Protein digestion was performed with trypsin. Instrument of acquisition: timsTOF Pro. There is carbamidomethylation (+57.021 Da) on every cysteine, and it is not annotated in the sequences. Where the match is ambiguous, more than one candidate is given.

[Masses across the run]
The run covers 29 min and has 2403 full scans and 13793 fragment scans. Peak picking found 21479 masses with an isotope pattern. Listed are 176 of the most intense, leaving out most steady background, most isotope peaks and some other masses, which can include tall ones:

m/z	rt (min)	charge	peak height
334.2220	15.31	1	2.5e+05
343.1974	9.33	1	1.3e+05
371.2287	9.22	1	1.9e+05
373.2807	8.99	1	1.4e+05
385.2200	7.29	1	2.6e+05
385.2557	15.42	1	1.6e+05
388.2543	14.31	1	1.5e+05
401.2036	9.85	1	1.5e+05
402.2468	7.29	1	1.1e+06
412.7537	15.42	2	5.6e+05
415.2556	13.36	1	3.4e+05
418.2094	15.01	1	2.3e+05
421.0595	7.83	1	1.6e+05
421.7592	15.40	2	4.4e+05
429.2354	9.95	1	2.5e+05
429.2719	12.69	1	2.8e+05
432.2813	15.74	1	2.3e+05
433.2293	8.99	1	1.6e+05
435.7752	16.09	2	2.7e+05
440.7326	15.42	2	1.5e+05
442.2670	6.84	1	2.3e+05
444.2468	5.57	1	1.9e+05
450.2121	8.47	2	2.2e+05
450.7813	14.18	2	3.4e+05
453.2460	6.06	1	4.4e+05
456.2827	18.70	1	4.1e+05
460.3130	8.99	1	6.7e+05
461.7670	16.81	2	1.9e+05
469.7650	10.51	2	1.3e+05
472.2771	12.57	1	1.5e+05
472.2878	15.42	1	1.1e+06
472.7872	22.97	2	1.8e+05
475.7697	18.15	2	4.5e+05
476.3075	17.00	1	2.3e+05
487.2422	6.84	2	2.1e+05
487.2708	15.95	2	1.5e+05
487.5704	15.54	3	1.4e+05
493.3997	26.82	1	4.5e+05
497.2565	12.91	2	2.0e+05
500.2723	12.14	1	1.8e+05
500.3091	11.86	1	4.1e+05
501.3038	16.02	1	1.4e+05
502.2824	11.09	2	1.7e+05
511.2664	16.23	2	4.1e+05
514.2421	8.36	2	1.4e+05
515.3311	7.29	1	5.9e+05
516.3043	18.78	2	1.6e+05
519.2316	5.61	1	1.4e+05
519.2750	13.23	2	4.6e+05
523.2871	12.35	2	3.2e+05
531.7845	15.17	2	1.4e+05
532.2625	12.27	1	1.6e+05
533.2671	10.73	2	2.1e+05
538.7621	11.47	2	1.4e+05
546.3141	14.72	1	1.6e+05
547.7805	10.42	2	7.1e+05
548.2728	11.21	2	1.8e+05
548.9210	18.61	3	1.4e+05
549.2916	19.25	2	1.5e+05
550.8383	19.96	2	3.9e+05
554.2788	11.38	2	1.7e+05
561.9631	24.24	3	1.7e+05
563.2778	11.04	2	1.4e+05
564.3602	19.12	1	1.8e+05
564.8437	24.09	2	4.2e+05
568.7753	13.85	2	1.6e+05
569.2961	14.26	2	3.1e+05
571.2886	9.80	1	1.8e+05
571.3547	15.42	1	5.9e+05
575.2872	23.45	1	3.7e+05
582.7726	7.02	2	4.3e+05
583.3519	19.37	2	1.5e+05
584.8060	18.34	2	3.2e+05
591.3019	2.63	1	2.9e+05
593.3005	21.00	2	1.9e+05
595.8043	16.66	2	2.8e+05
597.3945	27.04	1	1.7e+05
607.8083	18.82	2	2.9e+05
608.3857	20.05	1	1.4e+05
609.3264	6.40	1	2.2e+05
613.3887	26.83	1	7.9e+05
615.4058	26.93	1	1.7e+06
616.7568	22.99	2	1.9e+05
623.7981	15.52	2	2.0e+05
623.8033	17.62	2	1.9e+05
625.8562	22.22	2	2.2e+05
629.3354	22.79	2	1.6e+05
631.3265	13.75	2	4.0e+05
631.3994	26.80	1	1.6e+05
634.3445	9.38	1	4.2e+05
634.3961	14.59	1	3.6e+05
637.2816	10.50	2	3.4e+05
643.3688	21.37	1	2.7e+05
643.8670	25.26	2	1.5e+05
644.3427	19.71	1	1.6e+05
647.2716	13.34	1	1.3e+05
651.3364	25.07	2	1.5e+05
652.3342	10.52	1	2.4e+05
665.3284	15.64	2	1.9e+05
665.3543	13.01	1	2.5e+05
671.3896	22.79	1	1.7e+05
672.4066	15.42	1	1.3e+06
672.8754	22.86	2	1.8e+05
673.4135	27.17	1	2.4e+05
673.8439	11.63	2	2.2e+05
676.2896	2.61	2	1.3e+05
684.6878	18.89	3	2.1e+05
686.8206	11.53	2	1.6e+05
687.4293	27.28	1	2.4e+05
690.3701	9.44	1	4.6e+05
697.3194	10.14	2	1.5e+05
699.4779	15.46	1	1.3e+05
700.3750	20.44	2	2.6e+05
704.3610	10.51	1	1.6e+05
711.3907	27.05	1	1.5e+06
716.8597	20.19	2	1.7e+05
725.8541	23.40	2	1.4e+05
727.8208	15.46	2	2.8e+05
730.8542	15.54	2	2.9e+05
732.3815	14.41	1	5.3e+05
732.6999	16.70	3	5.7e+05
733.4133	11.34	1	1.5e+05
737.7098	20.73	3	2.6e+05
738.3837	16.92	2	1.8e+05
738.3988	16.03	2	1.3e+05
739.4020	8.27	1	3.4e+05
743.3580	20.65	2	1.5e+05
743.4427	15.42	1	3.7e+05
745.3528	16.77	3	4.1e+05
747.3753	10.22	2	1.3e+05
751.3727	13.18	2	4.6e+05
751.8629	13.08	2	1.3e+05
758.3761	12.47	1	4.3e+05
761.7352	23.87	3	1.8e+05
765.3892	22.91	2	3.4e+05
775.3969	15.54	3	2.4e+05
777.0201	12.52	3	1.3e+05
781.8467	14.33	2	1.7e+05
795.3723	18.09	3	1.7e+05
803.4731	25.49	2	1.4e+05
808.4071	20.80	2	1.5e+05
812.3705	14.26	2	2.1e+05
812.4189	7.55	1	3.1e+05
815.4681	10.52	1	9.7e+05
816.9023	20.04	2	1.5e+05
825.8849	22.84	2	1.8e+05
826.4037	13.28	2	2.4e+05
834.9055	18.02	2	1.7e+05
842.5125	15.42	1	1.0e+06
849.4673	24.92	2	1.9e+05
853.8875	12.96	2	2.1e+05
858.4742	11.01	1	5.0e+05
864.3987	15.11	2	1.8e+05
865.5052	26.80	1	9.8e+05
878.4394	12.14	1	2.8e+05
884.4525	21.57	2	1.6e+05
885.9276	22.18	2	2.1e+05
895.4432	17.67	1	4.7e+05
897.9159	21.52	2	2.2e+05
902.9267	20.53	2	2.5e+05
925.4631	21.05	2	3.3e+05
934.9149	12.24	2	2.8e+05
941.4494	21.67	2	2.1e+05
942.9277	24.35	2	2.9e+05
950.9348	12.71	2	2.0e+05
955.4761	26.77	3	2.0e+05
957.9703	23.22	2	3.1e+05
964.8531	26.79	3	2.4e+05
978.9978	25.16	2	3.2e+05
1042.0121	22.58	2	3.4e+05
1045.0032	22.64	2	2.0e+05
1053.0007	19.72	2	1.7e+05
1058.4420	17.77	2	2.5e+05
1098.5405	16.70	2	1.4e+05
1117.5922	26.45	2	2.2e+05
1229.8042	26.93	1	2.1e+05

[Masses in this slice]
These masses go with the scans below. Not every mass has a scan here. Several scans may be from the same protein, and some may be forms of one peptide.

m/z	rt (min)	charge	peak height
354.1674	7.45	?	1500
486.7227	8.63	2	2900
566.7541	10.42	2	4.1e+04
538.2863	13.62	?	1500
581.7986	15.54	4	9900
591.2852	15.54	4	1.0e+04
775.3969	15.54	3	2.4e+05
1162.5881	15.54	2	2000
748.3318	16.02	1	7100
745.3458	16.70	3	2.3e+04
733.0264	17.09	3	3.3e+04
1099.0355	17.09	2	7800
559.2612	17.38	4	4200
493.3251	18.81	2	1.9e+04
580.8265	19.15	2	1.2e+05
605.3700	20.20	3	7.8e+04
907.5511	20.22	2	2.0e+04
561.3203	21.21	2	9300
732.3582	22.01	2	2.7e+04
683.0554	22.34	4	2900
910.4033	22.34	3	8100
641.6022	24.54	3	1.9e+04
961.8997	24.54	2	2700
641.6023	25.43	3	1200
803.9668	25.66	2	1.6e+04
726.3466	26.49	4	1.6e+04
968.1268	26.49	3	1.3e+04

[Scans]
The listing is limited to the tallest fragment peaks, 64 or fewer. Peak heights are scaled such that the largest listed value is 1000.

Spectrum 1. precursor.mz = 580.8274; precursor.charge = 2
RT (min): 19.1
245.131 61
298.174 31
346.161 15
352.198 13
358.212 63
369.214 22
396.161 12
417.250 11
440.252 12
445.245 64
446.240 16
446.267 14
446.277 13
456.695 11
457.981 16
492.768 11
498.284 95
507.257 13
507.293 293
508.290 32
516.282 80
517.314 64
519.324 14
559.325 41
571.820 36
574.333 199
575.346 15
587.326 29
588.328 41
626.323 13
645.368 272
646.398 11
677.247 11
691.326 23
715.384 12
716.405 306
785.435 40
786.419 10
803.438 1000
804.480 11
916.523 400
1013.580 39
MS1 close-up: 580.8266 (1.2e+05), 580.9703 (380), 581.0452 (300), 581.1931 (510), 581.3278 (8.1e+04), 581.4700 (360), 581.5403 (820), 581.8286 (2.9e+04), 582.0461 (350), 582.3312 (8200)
Identified fragments:
y(4)	446.277
y(5) +A	517.314
y(6) +G	574.333
y(7) +A	645.368
y(8) +A	716.405
y(9) +S	803.438
y(10) +I	916.523
y(11) +P	1013.580
y(11)^2	507.293
b(2) +FP	245.131
b(3) +I	358.212
b(4) +S	445.245
b(5) +A	516.282
b(6) +A	587.326
b(8) +GA	715.384
b(9) +A	786.419
y(9)-H2O	785.435
y(11)-H2O^2	498.284
b(7)-H2O	626.323
a(4)	417.250
a(6)	559.325
p-H2O^2	571.820
PISA internal	369.214
PISAA internal	440.252
Rank 1: FPISAAGAASLR
Assignment confidence: high, 99%

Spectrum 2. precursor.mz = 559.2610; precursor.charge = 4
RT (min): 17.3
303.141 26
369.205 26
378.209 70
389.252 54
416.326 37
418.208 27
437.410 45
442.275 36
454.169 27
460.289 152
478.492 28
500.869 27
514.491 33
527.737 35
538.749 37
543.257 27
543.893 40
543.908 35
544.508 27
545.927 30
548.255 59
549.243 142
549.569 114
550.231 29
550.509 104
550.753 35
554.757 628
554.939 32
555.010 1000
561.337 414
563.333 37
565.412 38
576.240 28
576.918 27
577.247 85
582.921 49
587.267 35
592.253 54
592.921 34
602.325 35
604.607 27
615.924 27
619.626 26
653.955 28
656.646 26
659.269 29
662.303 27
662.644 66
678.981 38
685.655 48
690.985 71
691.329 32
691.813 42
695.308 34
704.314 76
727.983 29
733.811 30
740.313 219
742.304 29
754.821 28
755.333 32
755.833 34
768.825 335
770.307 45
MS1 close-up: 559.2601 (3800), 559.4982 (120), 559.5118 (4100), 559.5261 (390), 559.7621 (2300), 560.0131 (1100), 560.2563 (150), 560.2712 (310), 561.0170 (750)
Identified fragments: none
Rank 1: no reliable match

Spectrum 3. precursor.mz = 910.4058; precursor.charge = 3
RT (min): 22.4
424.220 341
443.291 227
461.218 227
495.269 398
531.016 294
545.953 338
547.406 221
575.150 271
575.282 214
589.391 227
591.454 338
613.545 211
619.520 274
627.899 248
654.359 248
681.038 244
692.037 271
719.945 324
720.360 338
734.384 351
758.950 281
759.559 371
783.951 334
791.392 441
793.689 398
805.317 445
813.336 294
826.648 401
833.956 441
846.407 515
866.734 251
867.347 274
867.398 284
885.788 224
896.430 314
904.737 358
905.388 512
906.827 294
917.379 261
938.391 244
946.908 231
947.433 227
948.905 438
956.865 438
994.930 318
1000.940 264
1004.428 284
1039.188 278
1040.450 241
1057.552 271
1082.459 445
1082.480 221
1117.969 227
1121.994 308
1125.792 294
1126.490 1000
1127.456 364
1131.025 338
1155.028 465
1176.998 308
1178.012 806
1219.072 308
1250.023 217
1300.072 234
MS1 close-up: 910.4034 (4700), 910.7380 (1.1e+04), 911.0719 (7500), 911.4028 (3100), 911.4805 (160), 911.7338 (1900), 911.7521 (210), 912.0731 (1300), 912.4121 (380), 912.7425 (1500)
Identified fragments:
y(10)	1057.552
y(21)^2	1082.480
y(24)^2 +FTS	1250.023
y(19)-NH3^2	994.930
b(4)-H2O	461.218
p-NH3^3	904.737
Rank 1: MVFTSSADGGSYICTGTLLNNGNSPK + a potassium ion in place of a proton (+37.956 Da) (site open)
Assignment confidence: low, 40%

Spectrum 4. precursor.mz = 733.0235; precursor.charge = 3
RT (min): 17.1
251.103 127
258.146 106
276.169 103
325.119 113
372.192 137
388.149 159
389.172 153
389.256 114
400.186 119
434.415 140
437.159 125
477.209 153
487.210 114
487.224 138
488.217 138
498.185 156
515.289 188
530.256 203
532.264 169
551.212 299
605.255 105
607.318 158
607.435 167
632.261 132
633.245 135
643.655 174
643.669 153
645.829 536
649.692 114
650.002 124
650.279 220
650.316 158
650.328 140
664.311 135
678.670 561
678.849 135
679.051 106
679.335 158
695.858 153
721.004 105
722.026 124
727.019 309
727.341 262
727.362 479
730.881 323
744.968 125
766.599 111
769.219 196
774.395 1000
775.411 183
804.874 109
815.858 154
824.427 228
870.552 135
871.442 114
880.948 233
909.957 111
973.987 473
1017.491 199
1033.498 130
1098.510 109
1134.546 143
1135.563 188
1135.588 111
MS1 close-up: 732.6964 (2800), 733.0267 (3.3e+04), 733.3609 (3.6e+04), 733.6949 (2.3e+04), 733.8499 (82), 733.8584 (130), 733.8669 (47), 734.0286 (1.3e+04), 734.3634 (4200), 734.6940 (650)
Identified fragments:
y(2) +TR	276.169
y(3) +L	389.256
y(9)	1033.498
y(10) +T	1134.546
y(12)^2 +GV	645.829
y(14)^2 +AV	730.881
y(15)^2 +S	774.395
y(18)^2 +GN[Deamidated]V	909.957
y(19)^2 +Q	973.987
y(20)^2 +S	1017.491
y(20)^3	678.670
b(2) +YS	251.103
b(5) +QGN[Deamidated]	551.212
b(6) +V	650.279
b(6)-H2O	632.261
b(6)-NH3	633.245
p-H2O^3	727.019
p-NH3^3	727.341
VSA internal	258.146
SQGN[Deamidated] internal	388.149
QGN[Deamidated]V internal	400.186
Rank 1: YSQGN[Deamidated]VSAVGVTYDGHTALTR
Assignment confidence: low, 60%
Not ruled out: YSQ[Deamidated]GNVSAVGVTYDGHTALTR (very low, 30%)
The doubt is over which residue is modified.

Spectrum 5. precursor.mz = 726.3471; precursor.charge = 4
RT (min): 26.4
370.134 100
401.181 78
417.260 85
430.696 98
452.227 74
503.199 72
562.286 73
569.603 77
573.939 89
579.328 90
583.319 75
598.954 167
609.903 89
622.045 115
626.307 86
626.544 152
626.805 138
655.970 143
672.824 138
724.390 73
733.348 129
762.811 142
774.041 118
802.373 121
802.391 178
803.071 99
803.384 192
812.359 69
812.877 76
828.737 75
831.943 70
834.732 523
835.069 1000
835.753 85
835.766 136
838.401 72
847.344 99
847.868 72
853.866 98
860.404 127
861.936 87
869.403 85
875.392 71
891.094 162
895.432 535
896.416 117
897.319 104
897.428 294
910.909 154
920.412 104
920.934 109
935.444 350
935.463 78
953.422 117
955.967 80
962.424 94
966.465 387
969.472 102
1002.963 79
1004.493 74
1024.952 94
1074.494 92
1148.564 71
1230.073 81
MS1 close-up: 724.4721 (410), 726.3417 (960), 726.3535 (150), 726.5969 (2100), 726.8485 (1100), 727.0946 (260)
Identified fragments:
y(4)	579.328
y(7) +DGS	838.401
y(8) +G	895.432
y(9) +A	966.465
y(21)^2	1024.952
y(22)^2 +V	1074.494
y(27)^4	672.824
b(3) +VDW	401.181
y(11)-H2O	1148.564
Rank 1: VDWPSAVVEGGSSGSGLLTVAGDGSYQLR with a potassium ion in place of a proton (+37.956 Da) (unlocalised)
Assignment confidence: low, 40%

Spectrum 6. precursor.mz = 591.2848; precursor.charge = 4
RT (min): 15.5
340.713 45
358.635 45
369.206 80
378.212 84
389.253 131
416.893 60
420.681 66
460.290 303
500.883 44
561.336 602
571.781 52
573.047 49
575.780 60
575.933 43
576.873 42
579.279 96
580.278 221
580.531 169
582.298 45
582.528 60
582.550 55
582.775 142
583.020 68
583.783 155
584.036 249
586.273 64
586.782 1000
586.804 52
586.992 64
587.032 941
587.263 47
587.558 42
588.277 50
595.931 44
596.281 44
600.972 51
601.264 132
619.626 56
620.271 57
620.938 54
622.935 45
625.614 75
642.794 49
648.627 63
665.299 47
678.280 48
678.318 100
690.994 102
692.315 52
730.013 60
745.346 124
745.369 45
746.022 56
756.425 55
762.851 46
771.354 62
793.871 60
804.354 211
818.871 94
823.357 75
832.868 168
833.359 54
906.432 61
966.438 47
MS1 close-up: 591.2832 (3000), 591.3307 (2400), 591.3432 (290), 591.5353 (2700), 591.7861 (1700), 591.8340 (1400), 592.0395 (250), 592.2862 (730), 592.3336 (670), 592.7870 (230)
Identified fragments:
y(3) +LTR	389.253
y(4) +A	460.290
y(5) +T	561.336
y(7)^2 +GH	378.212
y(20)^3	690.994
y(21)^3 +Y	745.346
b(6)	678.318
b(15)^2	804.354
b(16)^2 +G	832.868
b(17)^3 +H	601.264
b(21)^3	730.013
y(7)-H2O^2	369.206
b(12)-H2O^2	586.804
p-H2O^4	586.782
p-NH3^4	587.032
Rank 1: KYSQGNVSAVGVTYDGHTALTR + a calcium ion in place of two protons (+37.947 Da) (site open)
Assignment confidence: very low, 25%

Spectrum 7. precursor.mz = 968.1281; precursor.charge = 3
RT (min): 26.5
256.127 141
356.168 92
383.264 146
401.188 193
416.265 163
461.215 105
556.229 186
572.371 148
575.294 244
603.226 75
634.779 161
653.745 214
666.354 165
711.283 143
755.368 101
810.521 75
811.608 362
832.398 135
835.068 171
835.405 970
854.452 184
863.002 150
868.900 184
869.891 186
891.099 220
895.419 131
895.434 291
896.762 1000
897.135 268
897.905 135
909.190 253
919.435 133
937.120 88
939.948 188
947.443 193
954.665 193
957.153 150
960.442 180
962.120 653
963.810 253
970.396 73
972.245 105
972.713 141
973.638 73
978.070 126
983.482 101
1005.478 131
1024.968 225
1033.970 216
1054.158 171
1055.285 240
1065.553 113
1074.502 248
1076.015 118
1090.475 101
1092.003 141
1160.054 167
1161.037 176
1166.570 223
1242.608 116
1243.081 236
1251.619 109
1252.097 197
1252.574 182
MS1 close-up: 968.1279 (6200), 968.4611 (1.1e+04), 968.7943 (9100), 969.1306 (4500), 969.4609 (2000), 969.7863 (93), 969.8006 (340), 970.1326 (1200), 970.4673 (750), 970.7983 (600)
Identified fragments: none
Rank 1: unknown

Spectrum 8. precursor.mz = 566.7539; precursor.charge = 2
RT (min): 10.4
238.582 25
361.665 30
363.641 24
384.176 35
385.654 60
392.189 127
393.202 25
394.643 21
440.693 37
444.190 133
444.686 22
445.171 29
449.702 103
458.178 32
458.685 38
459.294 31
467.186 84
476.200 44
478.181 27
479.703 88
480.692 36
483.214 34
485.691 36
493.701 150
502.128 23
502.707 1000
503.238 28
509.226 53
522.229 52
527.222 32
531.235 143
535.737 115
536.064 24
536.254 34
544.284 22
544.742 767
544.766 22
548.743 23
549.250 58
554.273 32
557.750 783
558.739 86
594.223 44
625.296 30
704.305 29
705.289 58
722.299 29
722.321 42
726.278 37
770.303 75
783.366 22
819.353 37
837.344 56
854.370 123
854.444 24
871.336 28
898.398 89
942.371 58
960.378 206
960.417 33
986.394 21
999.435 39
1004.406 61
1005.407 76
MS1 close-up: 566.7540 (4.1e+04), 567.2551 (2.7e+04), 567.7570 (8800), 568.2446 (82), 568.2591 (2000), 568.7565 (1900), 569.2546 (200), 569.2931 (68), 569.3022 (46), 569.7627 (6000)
Identified fragments: none
Rank 1: unidentified

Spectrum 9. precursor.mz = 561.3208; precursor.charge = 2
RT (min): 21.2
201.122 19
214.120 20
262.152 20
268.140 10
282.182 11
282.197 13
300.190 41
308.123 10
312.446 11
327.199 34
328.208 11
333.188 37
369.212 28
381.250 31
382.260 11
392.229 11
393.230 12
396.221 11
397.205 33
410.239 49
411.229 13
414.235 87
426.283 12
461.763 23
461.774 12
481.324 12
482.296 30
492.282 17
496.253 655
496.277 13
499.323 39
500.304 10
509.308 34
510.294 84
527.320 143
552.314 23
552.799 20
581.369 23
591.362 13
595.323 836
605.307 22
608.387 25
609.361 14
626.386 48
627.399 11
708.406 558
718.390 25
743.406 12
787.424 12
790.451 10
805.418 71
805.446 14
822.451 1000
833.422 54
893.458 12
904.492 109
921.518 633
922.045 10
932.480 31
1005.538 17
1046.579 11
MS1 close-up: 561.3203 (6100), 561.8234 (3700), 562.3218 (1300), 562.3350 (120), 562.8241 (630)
Identified fragments: none
Rank 1: unidentified

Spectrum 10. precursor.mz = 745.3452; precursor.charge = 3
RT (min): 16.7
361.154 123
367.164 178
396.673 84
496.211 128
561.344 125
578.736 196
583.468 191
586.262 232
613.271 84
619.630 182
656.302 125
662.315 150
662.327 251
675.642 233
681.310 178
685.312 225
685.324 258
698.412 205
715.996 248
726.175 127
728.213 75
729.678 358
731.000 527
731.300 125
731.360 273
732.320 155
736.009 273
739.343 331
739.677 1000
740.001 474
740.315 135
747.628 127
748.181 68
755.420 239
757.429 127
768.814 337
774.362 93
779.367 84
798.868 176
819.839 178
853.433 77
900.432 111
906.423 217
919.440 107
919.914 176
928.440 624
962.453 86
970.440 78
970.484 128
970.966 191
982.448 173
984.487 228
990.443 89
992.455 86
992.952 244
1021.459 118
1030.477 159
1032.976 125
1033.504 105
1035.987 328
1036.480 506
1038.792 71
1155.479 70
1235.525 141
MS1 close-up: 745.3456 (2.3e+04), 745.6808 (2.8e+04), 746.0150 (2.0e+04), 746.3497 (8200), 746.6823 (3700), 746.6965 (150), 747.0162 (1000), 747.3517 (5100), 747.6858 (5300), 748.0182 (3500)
Identified fragments:
y(5)	561.344
y(6) +H	698.412
y(7) +G	755.420
y(18)^2	928.440
y(19)^2 +Q	992.455
y(20)^2 +S	1035.987
b(9)	906.423
b(20)^2	1030.477
y(10)-NH3	1155.479
y(12)-NH3^2	656.302
y(18)-H2O^2	919.440
y(18)-NH3^2	919.914
b(3)-H2O	361.154
b(20)-H2O^2	1021.459
p-H2O^3	739.343
p-NH3^3	739.677
y(20)^2 13C	1036.480
Rank 1: YSQGNVSAVGVTYDGHTALTR with a calcium ion in place of two protons (+37.947 Da) (unlocalised)
Assignment confidence: low, 40%

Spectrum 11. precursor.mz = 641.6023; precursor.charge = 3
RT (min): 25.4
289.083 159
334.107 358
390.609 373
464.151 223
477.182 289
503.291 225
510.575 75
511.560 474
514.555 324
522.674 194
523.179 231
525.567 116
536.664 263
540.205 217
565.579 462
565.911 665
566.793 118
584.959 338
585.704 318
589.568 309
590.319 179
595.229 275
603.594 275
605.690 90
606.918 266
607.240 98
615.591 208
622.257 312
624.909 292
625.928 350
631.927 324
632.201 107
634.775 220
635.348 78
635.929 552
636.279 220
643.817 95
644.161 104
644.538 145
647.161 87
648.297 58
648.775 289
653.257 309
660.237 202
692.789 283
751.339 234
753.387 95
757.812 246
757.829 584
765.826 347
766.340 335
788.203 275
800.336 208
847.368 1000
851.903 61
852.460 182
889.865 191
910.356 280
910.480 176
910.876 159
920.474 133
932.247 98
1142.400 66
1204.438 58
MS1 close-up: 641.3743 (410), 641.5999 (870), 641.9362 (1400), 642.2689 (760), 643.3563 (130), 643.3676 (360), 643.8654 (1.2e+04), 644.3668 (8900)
Identified fragments:
y(4)	503.291
y(5) +S	590.319
y(6) +Y	753.387
y(7) +V	852.460
y(11)^2	648.775
y(13)^2 +FS	765.826
y(14)^2 +Y	847.368
b(4)	540.205
b(4)-NH3	523.179
p-NH3^3	635.929
Rank 1: NDYFSDFSGVYSQISR and a calcium ion in place of two protons (+37.947 Da), position not fixed by the fragments
Assignment confidence: fairly high, 90%

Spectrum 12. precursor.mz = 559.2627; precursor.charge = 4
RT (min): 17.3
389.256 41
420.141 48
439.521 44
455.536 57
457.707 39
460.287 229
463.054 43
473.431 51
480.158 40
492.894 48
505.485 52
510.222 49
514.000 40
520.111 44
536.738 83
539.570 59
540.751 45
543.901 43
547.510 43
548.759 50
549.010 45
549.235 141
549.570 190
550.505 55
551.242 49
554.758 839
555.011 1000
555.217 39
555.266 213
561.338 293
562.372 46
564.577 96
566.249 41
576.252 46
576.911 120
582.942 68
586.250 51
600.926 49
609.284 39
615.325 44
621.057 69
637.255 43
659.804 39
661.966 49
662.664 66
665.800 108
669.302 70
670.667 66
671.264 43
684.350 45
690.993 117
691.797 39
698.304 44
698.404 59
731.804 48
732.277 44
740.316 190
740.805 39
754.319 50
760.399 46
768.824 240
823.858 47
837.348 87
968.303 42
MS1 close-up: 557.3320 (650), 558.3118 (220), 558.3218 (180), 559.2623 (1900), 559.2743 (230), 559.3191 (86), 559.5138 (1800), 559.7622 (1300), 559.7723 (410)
Identified fragments: none
Rank 1: not identified

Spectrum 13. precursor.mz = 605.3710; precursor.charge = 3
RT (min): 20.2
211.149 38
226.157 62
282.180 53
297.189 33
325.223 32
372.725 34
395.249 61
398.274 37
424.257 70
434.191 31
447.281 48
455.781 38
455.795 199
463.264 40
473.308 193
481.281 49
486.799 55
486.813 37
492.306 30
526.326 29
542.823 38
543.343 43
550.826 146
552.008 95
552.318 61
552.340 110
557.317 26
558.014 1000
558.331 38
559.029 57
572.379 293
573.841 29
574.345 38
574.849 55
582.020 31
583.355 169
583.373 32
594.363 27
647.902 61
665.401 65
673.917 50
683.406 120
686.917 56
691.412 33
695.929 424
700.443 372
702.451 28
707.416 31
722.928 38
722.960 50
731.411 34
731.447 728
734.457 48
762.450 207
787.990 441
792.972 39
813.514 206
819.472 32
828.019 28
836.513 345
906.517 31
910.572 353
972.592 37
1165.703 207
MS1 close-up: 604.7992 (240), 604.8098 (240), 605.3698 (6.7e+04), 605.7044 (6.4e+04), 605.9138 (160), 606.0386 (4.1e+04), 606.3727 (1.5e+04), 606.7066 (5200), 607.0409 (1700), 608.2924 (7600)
Identified fragments:
y(5)	473.308
y(6) +V	572.379
y(7) +Q	700.443
y(8) +L	813.514
y(9) +P	910.572
y(9)^2	455.795
y(12) +PGT	1165.703
y(12)^2	583.355
y(14)^2 +PK	695.929
y(15)^2 +A	731.447
y(16)^2 +L	787.990
y(17)^2 +P	836.513
y(17)^3	558.014
b(5)	424.257
y(7)-NH3	683.406
y(9)-NH3^2	447.281
y(12)-H2O^2	574.345
y(12)-NH3^2	574.849
y(14)-H2O^2	686.917
y(15)-NH3^2	722.928
PK internal	226.157
APL internal	282.180
PKPGT internal	481.281
PLQVGV internal	594.363
Rank 1: AAPLAPKPGTPLQVGVGLK
Assignment confidence: high, 99%

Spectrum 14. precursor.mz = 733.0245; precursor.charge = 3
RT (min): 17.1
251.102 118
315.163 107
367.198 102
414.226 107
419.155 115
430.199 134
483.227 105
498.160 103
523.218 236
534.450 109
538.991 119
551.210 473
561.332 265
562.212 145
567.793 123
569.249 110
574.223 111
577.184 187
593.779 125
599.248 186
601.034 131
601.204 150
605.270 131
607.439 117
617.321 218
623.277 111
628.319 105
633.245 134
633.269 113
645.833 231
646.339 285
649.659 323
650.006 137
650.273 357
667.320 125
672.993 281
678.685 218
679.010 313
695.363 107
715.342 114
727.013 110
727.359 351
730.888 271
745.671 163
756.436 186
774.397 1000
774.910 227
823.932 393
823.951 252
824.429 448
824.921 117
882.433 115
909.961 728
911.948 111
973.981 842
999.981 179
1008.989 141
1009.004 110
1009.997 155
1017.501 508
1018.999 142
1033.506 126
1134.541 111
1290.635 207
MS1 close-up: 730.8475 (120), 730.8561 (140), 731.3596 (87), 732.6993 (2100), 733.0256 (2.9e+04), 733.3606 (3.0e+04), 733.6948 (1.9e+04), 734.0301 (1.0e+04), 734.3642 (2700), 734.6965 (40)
Identified fragments:
y(5)	561.332
y(9)	1033.506
y(10) +T	1134.541
y(11)^2 +V	617.321
y(12) +G	1290.635
y(12)^2	645.833
y(13)^2 +V	695.363
y(14)^2 +A	730.888
y(15)^2 +S	774.397
y(16)^2 +V	823.932
y(18)^2 +GN[Deamidated]	909.961
y(19)^2 +Q	973.981
y(19)^3	649.659
y(20)^2 +S	1017.501
b(2) +YS	251.102
b(5) +QGN[Deamidated]	551.210
b(6) +V	650.273
y(20)-NH3^2	1008.989
b(4)-NH3	419.155
b(6)-NH3	633.245
a(5)	523.218
p-H2O^3	727.013
p-NH3^3	727.359
y(12)^2 13C	646.339
y(16)^2 13C	824.429
Rank 1: YSQGN[Deamidated]VSAVGVTYDGHTALTR
Assignment confidence: fairly high, 90%
Not ruled out: YSQ[Deamidated]GNVSAVGVTYDGHTALTR (very low, 5%)
The doubt is over which residue is modified.

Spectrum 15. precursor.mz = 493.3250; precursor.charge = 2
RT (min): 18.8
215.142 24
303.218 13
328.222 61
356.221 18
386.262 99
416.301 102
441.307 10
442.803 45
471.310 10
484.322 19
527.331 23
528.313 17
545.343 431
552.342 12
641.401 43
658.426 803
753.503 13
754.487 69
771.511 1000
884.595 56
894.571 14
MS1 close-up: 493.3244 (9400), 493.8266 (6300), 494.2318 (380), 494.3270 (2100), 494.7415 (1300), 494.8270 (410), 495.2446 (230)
Identified fragments:
y(2) +KR	303.218
y(3) +L	416.301
y(4) +E	545.343
y(5) +L	658.426
y(6) +L	771.511
y(6)^2	386.262
y(7) +L	884.595
y(7)^2	442.803
b(2) +TL	215.142
b(3) +L	328.222
b(4) +L	441.307
y(4)-H2O	527.331
y(4)-NH3	528.313
y(5)-NH3	641.401
y(6)-H2O	753.503
y(6)-NH3	754.487
b(5)-H2O	552.342
p-H2O^2	484.322
LLE internal	356.221
Rank 1: TLLLELKR
Assignment confidence: high, 99%

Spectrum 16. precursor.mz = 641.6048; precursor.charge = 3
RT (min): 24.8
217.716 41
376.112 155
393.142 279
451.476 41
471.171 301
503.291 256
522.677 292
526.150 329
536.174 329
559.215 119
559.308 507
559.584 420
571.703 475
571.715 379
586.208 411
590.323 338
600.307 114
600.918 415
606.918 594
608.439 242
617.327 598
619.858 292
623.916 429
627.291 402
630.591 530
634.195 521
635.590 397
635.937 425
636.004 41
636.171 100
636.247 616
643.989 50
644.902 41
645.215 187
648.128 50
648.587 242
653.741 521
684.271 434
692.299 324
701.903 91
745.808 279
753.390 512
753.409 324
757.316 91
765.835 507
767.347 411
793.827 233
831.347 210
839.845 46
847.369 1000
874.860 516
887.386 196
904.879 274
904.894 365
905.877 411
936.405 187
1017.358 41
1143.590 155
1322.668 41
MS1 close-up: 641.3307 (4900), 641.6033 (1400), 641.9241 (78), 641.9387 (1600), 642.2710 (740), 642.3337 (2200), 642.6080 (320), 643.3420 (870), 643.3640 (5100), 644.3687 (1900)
The same precursor as scan 11. A modification may sit on another residue here, which would move the fragments between the two sites. Shared peaks include that scan's y(4), y(5), y(6), y(13)^2 and y(14)^2.
Identified fragments:
y(4)	503.291
y(5) +S	590.323
y(6) +Y	753.390
y(10)	1143.590
y(12)^2 +SD[Cation:K]	692.299
y(13)^2 +F	765.835
y(14)^2 +Y	847.369
y(15)^2 +D	904.879
b(3) +NDY	393.142
y(13)-NH3^2	757.316
b(3)-NH3	376.112
p-H2O^3	635.590
p-NH3^3	635.937
Rank 1: NDYFSDFSGVYSQISR and a potassium ion in place of a proton (+37.956 Da), position not fixed by the fragments
Assignment confidence: fairly high, 90%

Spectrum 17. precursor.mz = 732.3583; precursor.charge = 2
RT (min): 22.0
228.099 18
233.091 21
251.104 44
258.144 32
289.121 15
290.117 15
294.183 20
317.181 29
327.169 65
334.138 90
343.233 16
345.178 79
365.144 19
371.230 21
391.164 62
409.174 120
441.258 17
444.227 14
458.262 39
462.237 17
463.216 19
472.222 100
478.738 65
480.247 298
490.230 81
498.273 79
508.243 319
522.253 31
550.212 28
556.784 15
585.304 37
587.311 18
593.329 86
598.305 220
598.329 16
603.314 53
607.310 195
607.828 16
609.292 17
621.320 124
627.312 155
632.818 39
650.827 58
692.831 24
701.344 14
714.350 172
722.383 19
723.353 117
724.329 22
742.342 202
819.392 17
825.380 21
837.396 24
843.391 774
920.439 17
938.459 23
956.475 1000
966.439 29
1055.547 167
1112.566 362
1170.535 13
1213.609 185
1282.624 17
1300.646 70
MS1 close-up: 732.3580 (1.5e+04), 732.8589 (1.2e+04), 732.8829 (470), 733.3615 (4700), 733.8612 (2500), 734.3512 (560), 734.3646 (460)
Identified fragments:
y(4)	585.304
y(5) +E	714.350
y(6) +E	843.391
y(7) +I	956.475
y(7)^2	478.738
b(4)	508.243
b(5) +I	621.320
y(2)-NH3	258.144
y(6)-H2O	825.380
y(7)-H2O	938.459
b(4)-H2O	490.230
b(5)-H2O	603.314
a(4)	480.247
a(5)	593.329
p-H2O^2	723.353
YS-H2O internal	233.091
YS internal	251.104
Rank 1: KYSEIEEFYQK
Assignment confidence: very low, 35%
Not ruled out: YKSEIEEFYQK (very low, 30%)
Two adjacent residues could be the other way round.

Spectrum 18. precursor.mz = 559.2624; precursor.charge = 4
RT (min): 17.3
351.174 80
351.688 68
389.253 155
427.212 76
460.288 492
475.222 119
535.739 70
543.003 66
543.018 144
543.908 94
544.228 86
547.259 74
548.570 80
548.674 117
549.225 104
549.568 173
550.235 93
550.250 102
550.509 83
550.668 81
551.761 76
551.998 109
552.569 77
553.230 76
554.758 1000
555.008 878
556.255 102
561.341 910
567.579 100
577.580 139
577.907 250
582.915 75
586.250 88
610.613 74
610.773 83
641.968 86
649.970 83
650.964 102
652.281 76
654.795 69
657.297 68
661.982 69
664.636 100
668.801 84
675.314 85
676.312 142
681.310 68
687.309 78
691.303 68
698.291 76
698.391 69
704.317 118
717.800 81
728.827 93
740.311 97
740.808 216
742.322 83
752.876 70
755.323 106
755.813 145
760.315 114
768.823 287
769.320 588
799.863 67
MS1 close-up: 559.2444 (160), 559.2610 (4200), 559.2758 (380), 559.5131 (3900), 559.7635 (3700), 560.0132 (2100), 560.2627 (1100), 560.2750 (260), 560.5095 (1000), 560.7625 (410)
Identified fragments:
y(3) +LTR	389.253
y(4) +A	460.288
y(5) +T	561.341
y(6) +H	698.391
y(19)^3	661.982
b(5)	550.235
p-H2O^4	554.758
p-NH3^4	555.008
Rank 1: YSQGNVSAVGVTYDGHTALTR with a potassium ion in place of a proton (+37.956 Da); the site is not settled
Assignment confidence: very low, 30%

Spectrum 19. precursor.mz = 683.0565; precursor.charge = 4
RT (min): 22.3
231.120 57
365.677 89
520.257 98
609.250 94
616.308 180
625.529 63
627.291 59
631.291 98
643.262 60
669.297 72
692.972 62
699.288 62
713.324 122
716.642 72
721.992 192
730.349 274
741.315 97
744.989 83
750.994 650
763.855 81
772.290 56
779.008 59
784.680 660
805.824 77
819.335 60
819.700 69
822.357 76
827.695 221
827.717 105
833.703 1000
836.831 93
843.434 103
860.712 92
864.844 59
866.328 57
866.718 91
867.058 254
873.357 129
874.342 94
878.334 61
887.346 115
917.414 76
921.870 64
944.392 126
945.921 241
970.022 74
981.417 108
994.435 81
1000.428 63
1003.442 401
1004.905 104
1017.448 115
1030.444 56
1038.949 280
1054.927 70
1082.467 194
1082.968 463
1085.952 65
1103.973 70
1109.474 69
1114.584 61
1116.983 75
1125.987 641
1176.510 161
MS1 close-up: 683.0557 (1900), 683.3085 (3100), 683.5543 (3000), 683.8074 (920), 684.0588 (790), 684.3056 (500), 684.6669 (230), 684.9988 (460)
Identified fragments: none
Rank 1: unknown

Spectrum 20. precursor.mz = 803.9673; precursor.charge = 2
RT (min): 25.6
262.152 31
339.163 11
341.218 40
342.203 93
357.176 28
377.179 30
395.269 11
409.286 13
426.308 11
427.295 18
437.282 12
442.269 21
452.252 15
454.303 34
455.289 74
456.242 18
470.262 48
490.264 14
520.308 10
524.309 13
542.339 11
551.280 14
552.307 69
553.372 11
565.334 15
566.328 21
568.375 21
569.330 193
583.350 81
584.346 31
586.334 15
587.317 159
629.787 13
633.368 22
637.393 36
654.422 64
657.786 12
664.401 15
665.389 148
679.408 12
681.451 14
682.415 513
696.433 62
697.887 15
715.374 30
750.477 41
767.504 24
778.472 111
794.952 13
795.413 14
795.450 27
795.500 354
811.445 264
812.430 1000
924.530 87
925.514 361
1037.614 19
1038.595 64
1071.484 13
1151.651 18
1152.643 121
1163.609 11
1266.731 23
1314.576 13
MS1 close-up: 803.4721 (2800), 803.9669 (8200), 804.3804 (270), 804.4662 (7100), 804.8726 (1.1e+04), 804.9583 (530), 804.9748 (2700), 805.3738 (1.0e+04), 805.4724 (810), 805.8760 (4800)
Identified fragments:
y(2) +SR	262.152
y(5) +PLN	586.334
y(7) +PQ	811.445
y(8) +I	924.530
y(9) +I	1037.614
y(10) +N	1151.651
b(3) +LVE	342.203
b(4) +L	455.289
b(5) +N	569.330
b(6) +I	682.415
b(7) +I	795.500
b(5)-NH3	552.307
b(6)-H2O	664.401
b(6)-NH3	665.389
b(7)-NH3	778.472
a(4)	427.295
a(6)	654.422
a(7)	767.504
p-NH3^2	794.952
LNI internal	341.218
ELN internal	357.176
LNII internal	454.303
ELNI internal	470.262
p-NH3^2 13C	795.450
Rank 1: LVELNIIPQPLNSR with an M+1 precursor
Assignment confidence: fairly high, 85%
From: Glucan 1,3-beta-glucosidase (BOH78_1483, A0A1V2LQG4)

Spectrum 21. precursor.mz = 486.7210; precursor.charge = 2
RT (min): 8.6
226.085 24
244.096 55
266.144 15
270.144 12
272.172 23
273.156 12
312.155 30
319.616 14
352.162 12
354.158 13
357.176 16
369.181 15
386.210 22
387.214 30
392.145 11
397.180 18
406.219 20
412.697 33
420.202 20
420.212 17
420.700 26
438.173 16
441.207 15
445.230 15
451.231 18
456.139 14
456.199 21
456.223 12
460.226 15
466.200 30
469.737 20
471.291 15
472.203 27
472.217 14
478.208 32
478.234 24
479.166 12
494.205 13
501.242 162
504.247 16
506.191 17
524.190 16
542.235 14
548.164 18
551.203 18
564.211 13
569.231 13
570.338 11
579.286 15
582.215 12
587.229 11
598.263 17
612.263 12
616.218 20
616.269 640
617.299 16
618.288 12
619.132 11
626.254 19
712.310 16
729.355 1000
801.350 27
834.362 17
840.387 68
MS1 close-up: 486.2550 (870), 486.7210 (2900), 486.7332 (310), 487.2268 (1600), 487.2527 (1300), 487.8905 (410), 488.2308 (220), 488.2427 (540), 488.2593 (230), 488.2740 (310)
Identified fragments: none
Rank 1: unidentified

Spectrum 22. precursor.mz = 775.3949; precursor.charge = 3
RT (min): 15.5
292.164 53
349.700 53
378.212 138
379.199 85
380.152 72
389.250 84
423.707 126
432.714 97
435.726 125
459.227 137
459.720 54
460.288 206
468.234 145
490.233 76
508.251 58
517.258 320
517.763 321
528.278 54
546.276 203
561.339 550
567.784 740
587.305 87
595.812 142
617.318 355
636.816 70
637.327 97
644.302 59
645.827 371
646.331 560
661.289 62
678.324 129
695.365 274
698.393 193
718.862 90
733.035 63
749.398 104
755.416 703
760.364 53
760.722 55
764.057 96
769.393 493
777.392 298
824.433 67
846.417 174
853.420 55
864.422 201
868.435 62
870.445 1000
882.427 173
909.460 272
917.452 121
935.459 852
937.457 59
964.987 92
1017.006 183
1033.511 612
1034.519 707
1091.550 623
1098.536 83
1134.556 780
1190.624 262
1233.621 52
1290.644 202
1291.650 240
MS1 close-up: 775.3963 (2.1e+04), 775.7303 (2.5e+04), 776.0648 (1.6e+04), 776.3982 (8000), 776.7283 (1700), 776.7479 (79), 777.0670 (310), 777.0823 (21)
Compared with scan 14, the neutral mass is about 127.11 Da heavier. Shared peaks include that scan's y(5), y(9), y(10), y(11)^2, y(12), y(12)^2 and y(13)^2. Moved by the same mass: that scan's b(5) to 678.324 (b(6) here), b(6) to 777.392 (b(7) here).
Identified fragments:
y(3) +LTR	389.250
y(4) +A	460.288
y(5) +T	561.339
y(6) +H	698.393
y(6)^2	349.700
y(7) +G	755.416
y(7)^2	378.212
y(8) +D	870.445
y(8)^2	435.726
y(9) +Y	1033.511
y(9)^2	517.258
y(10) +T	1134.556
y(10)^2	567.784
y(11) +V	1233.621
y(11)^2	617.318
y(12) +G	1290.644
y(12)^2	645.827
y(13)^2 +V	695.365
y(18)^2	909.460
y(20)^2 +SQ	1017.006
y(21)^2 +Y	1098.536
b(2) +KY	292.164
b(3) +S	379.199
b(6) +QGN	678.324
b(7) +V	777.392
b(8) +S	864.422
b(8)^2	432.714
b(9) +A	935.459
b(9)^2	468.234
b(10) +V	1034.519
b(10)^2	517.763
b(11) +G	1091.550
b(11)^2	546.276
b(12) +V	1190.624
b(12)^2	595.812
b(13) +T	1291.650
b(13)^2	646.331
b(17)^2	882.427
y(8)-NH3	853.420
y(9)-H2O^2	508.251
y(12)-H2O^2	636.816
y(19)-NH3^2	964.987
b(4)-NH3	490.233
b(6)-NH3	661.289
b(7)-NH3	760.364
b(8)-H2O	846.417
b(8)-H2O^2	423.707
b(9)-H2O	917.452
b(9)-H2O^2	459.227
b(9)-NH3^2	459.720
b(12)-NH3^2	587.305
b(13)-H2O^2	637.327
b(14)-H2O^2	718.862
a(7)	749.398
p-H2O^3	769.393
Rank 1: KYSQGNVSAVGVTYDGHTALTR
Assignment confidence: high, 99%

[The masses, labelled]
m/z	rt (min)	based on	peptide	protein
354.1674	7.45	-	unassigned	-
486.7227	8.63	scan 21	unassigned	-
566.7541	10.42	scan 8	unassigned	-
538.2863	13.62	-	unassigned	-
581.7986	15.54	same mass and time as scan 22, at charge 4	KYSQGNVSAVGVTYDGHTALTR	-
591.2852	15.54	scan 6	KYSQGNVSAVGVTYDGHTALTR and a calcium ion in place of two protons (+37.947 Da), position not fixed by the fragments (only a guess)	-
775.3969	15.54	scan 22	KYSQGNVSAVGVTYDGHTALTR	-
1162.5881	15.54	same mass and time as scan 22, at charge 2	KYSQGNVSAVGVTYDGHTALTR	-
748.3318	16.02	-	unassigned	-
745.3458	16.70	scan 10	YSQGNVSAVGVTYDGHTALTR and a calcium ion in place of two protons (+37.947 Da), position not fixed by the fragments (only a guess)	-
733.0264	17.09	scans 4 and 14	YSQGN[Deamidated]VSAVGVTYDGHTALTR (site uncertain)	-
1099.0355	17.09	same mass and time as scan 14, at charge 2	YSQGN[Deamidated]VSAVGVTYDGHTALTR (site uncertain)	-
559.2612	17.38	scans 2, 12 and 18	YSQGNVSAVGVTYDGHTALTR and a potassium ion in place of a proton (+37.956 Da), position not fixed by the fragments (only a guess)	-
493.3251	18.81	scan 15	TLLLELKR	-
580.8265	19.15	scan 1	FPISAAGAASLR	-
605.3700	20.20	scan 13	AAPLAPKPGTPLQVGVGLK	-
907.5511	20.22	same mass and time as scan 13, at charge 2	AAPLAPKPGTPLQVGVGLK	-
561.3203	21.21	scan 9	unassigned	-
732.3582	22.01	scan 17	KYSEIEEFYQK (only a guess)	-
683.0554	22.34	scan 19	unassigned	-
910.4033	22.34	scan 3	MVFTSSADGGSYICTGTLLNNGNSPK with a potassium ion in place of a proton (+37.956 Da); the site is not settled (only a guess)	-
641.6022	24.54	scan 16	NDYFSDFSGVYSQISR and a potassium ion in place of a proton (+37.956 Da), position not fixed by the fragments	-
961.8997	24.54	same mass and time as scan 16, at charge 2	NDYFSDFSGVYSQISR plus a potassium ion in place of a proton (+37.956 Da), site not determined	-
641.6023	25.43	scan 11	NDYFSDFSGVYSQISR with a calcium ion in place of two protons (+37.947 Da); the site is not settled	-
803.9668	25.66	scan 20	LVELNIIPQPLNSR with an M+1 precursor	Glucan 1,3-beta-glucosidase (A0A1V2LQG4)
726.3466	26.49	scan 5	VDWPSAVVEGGSSGSGLLTVAGDGSYQLR plus a potassium ion in place of a proton (+37.956 Da), site not determined (only a guess)	-
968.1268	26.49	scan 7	unassigned	-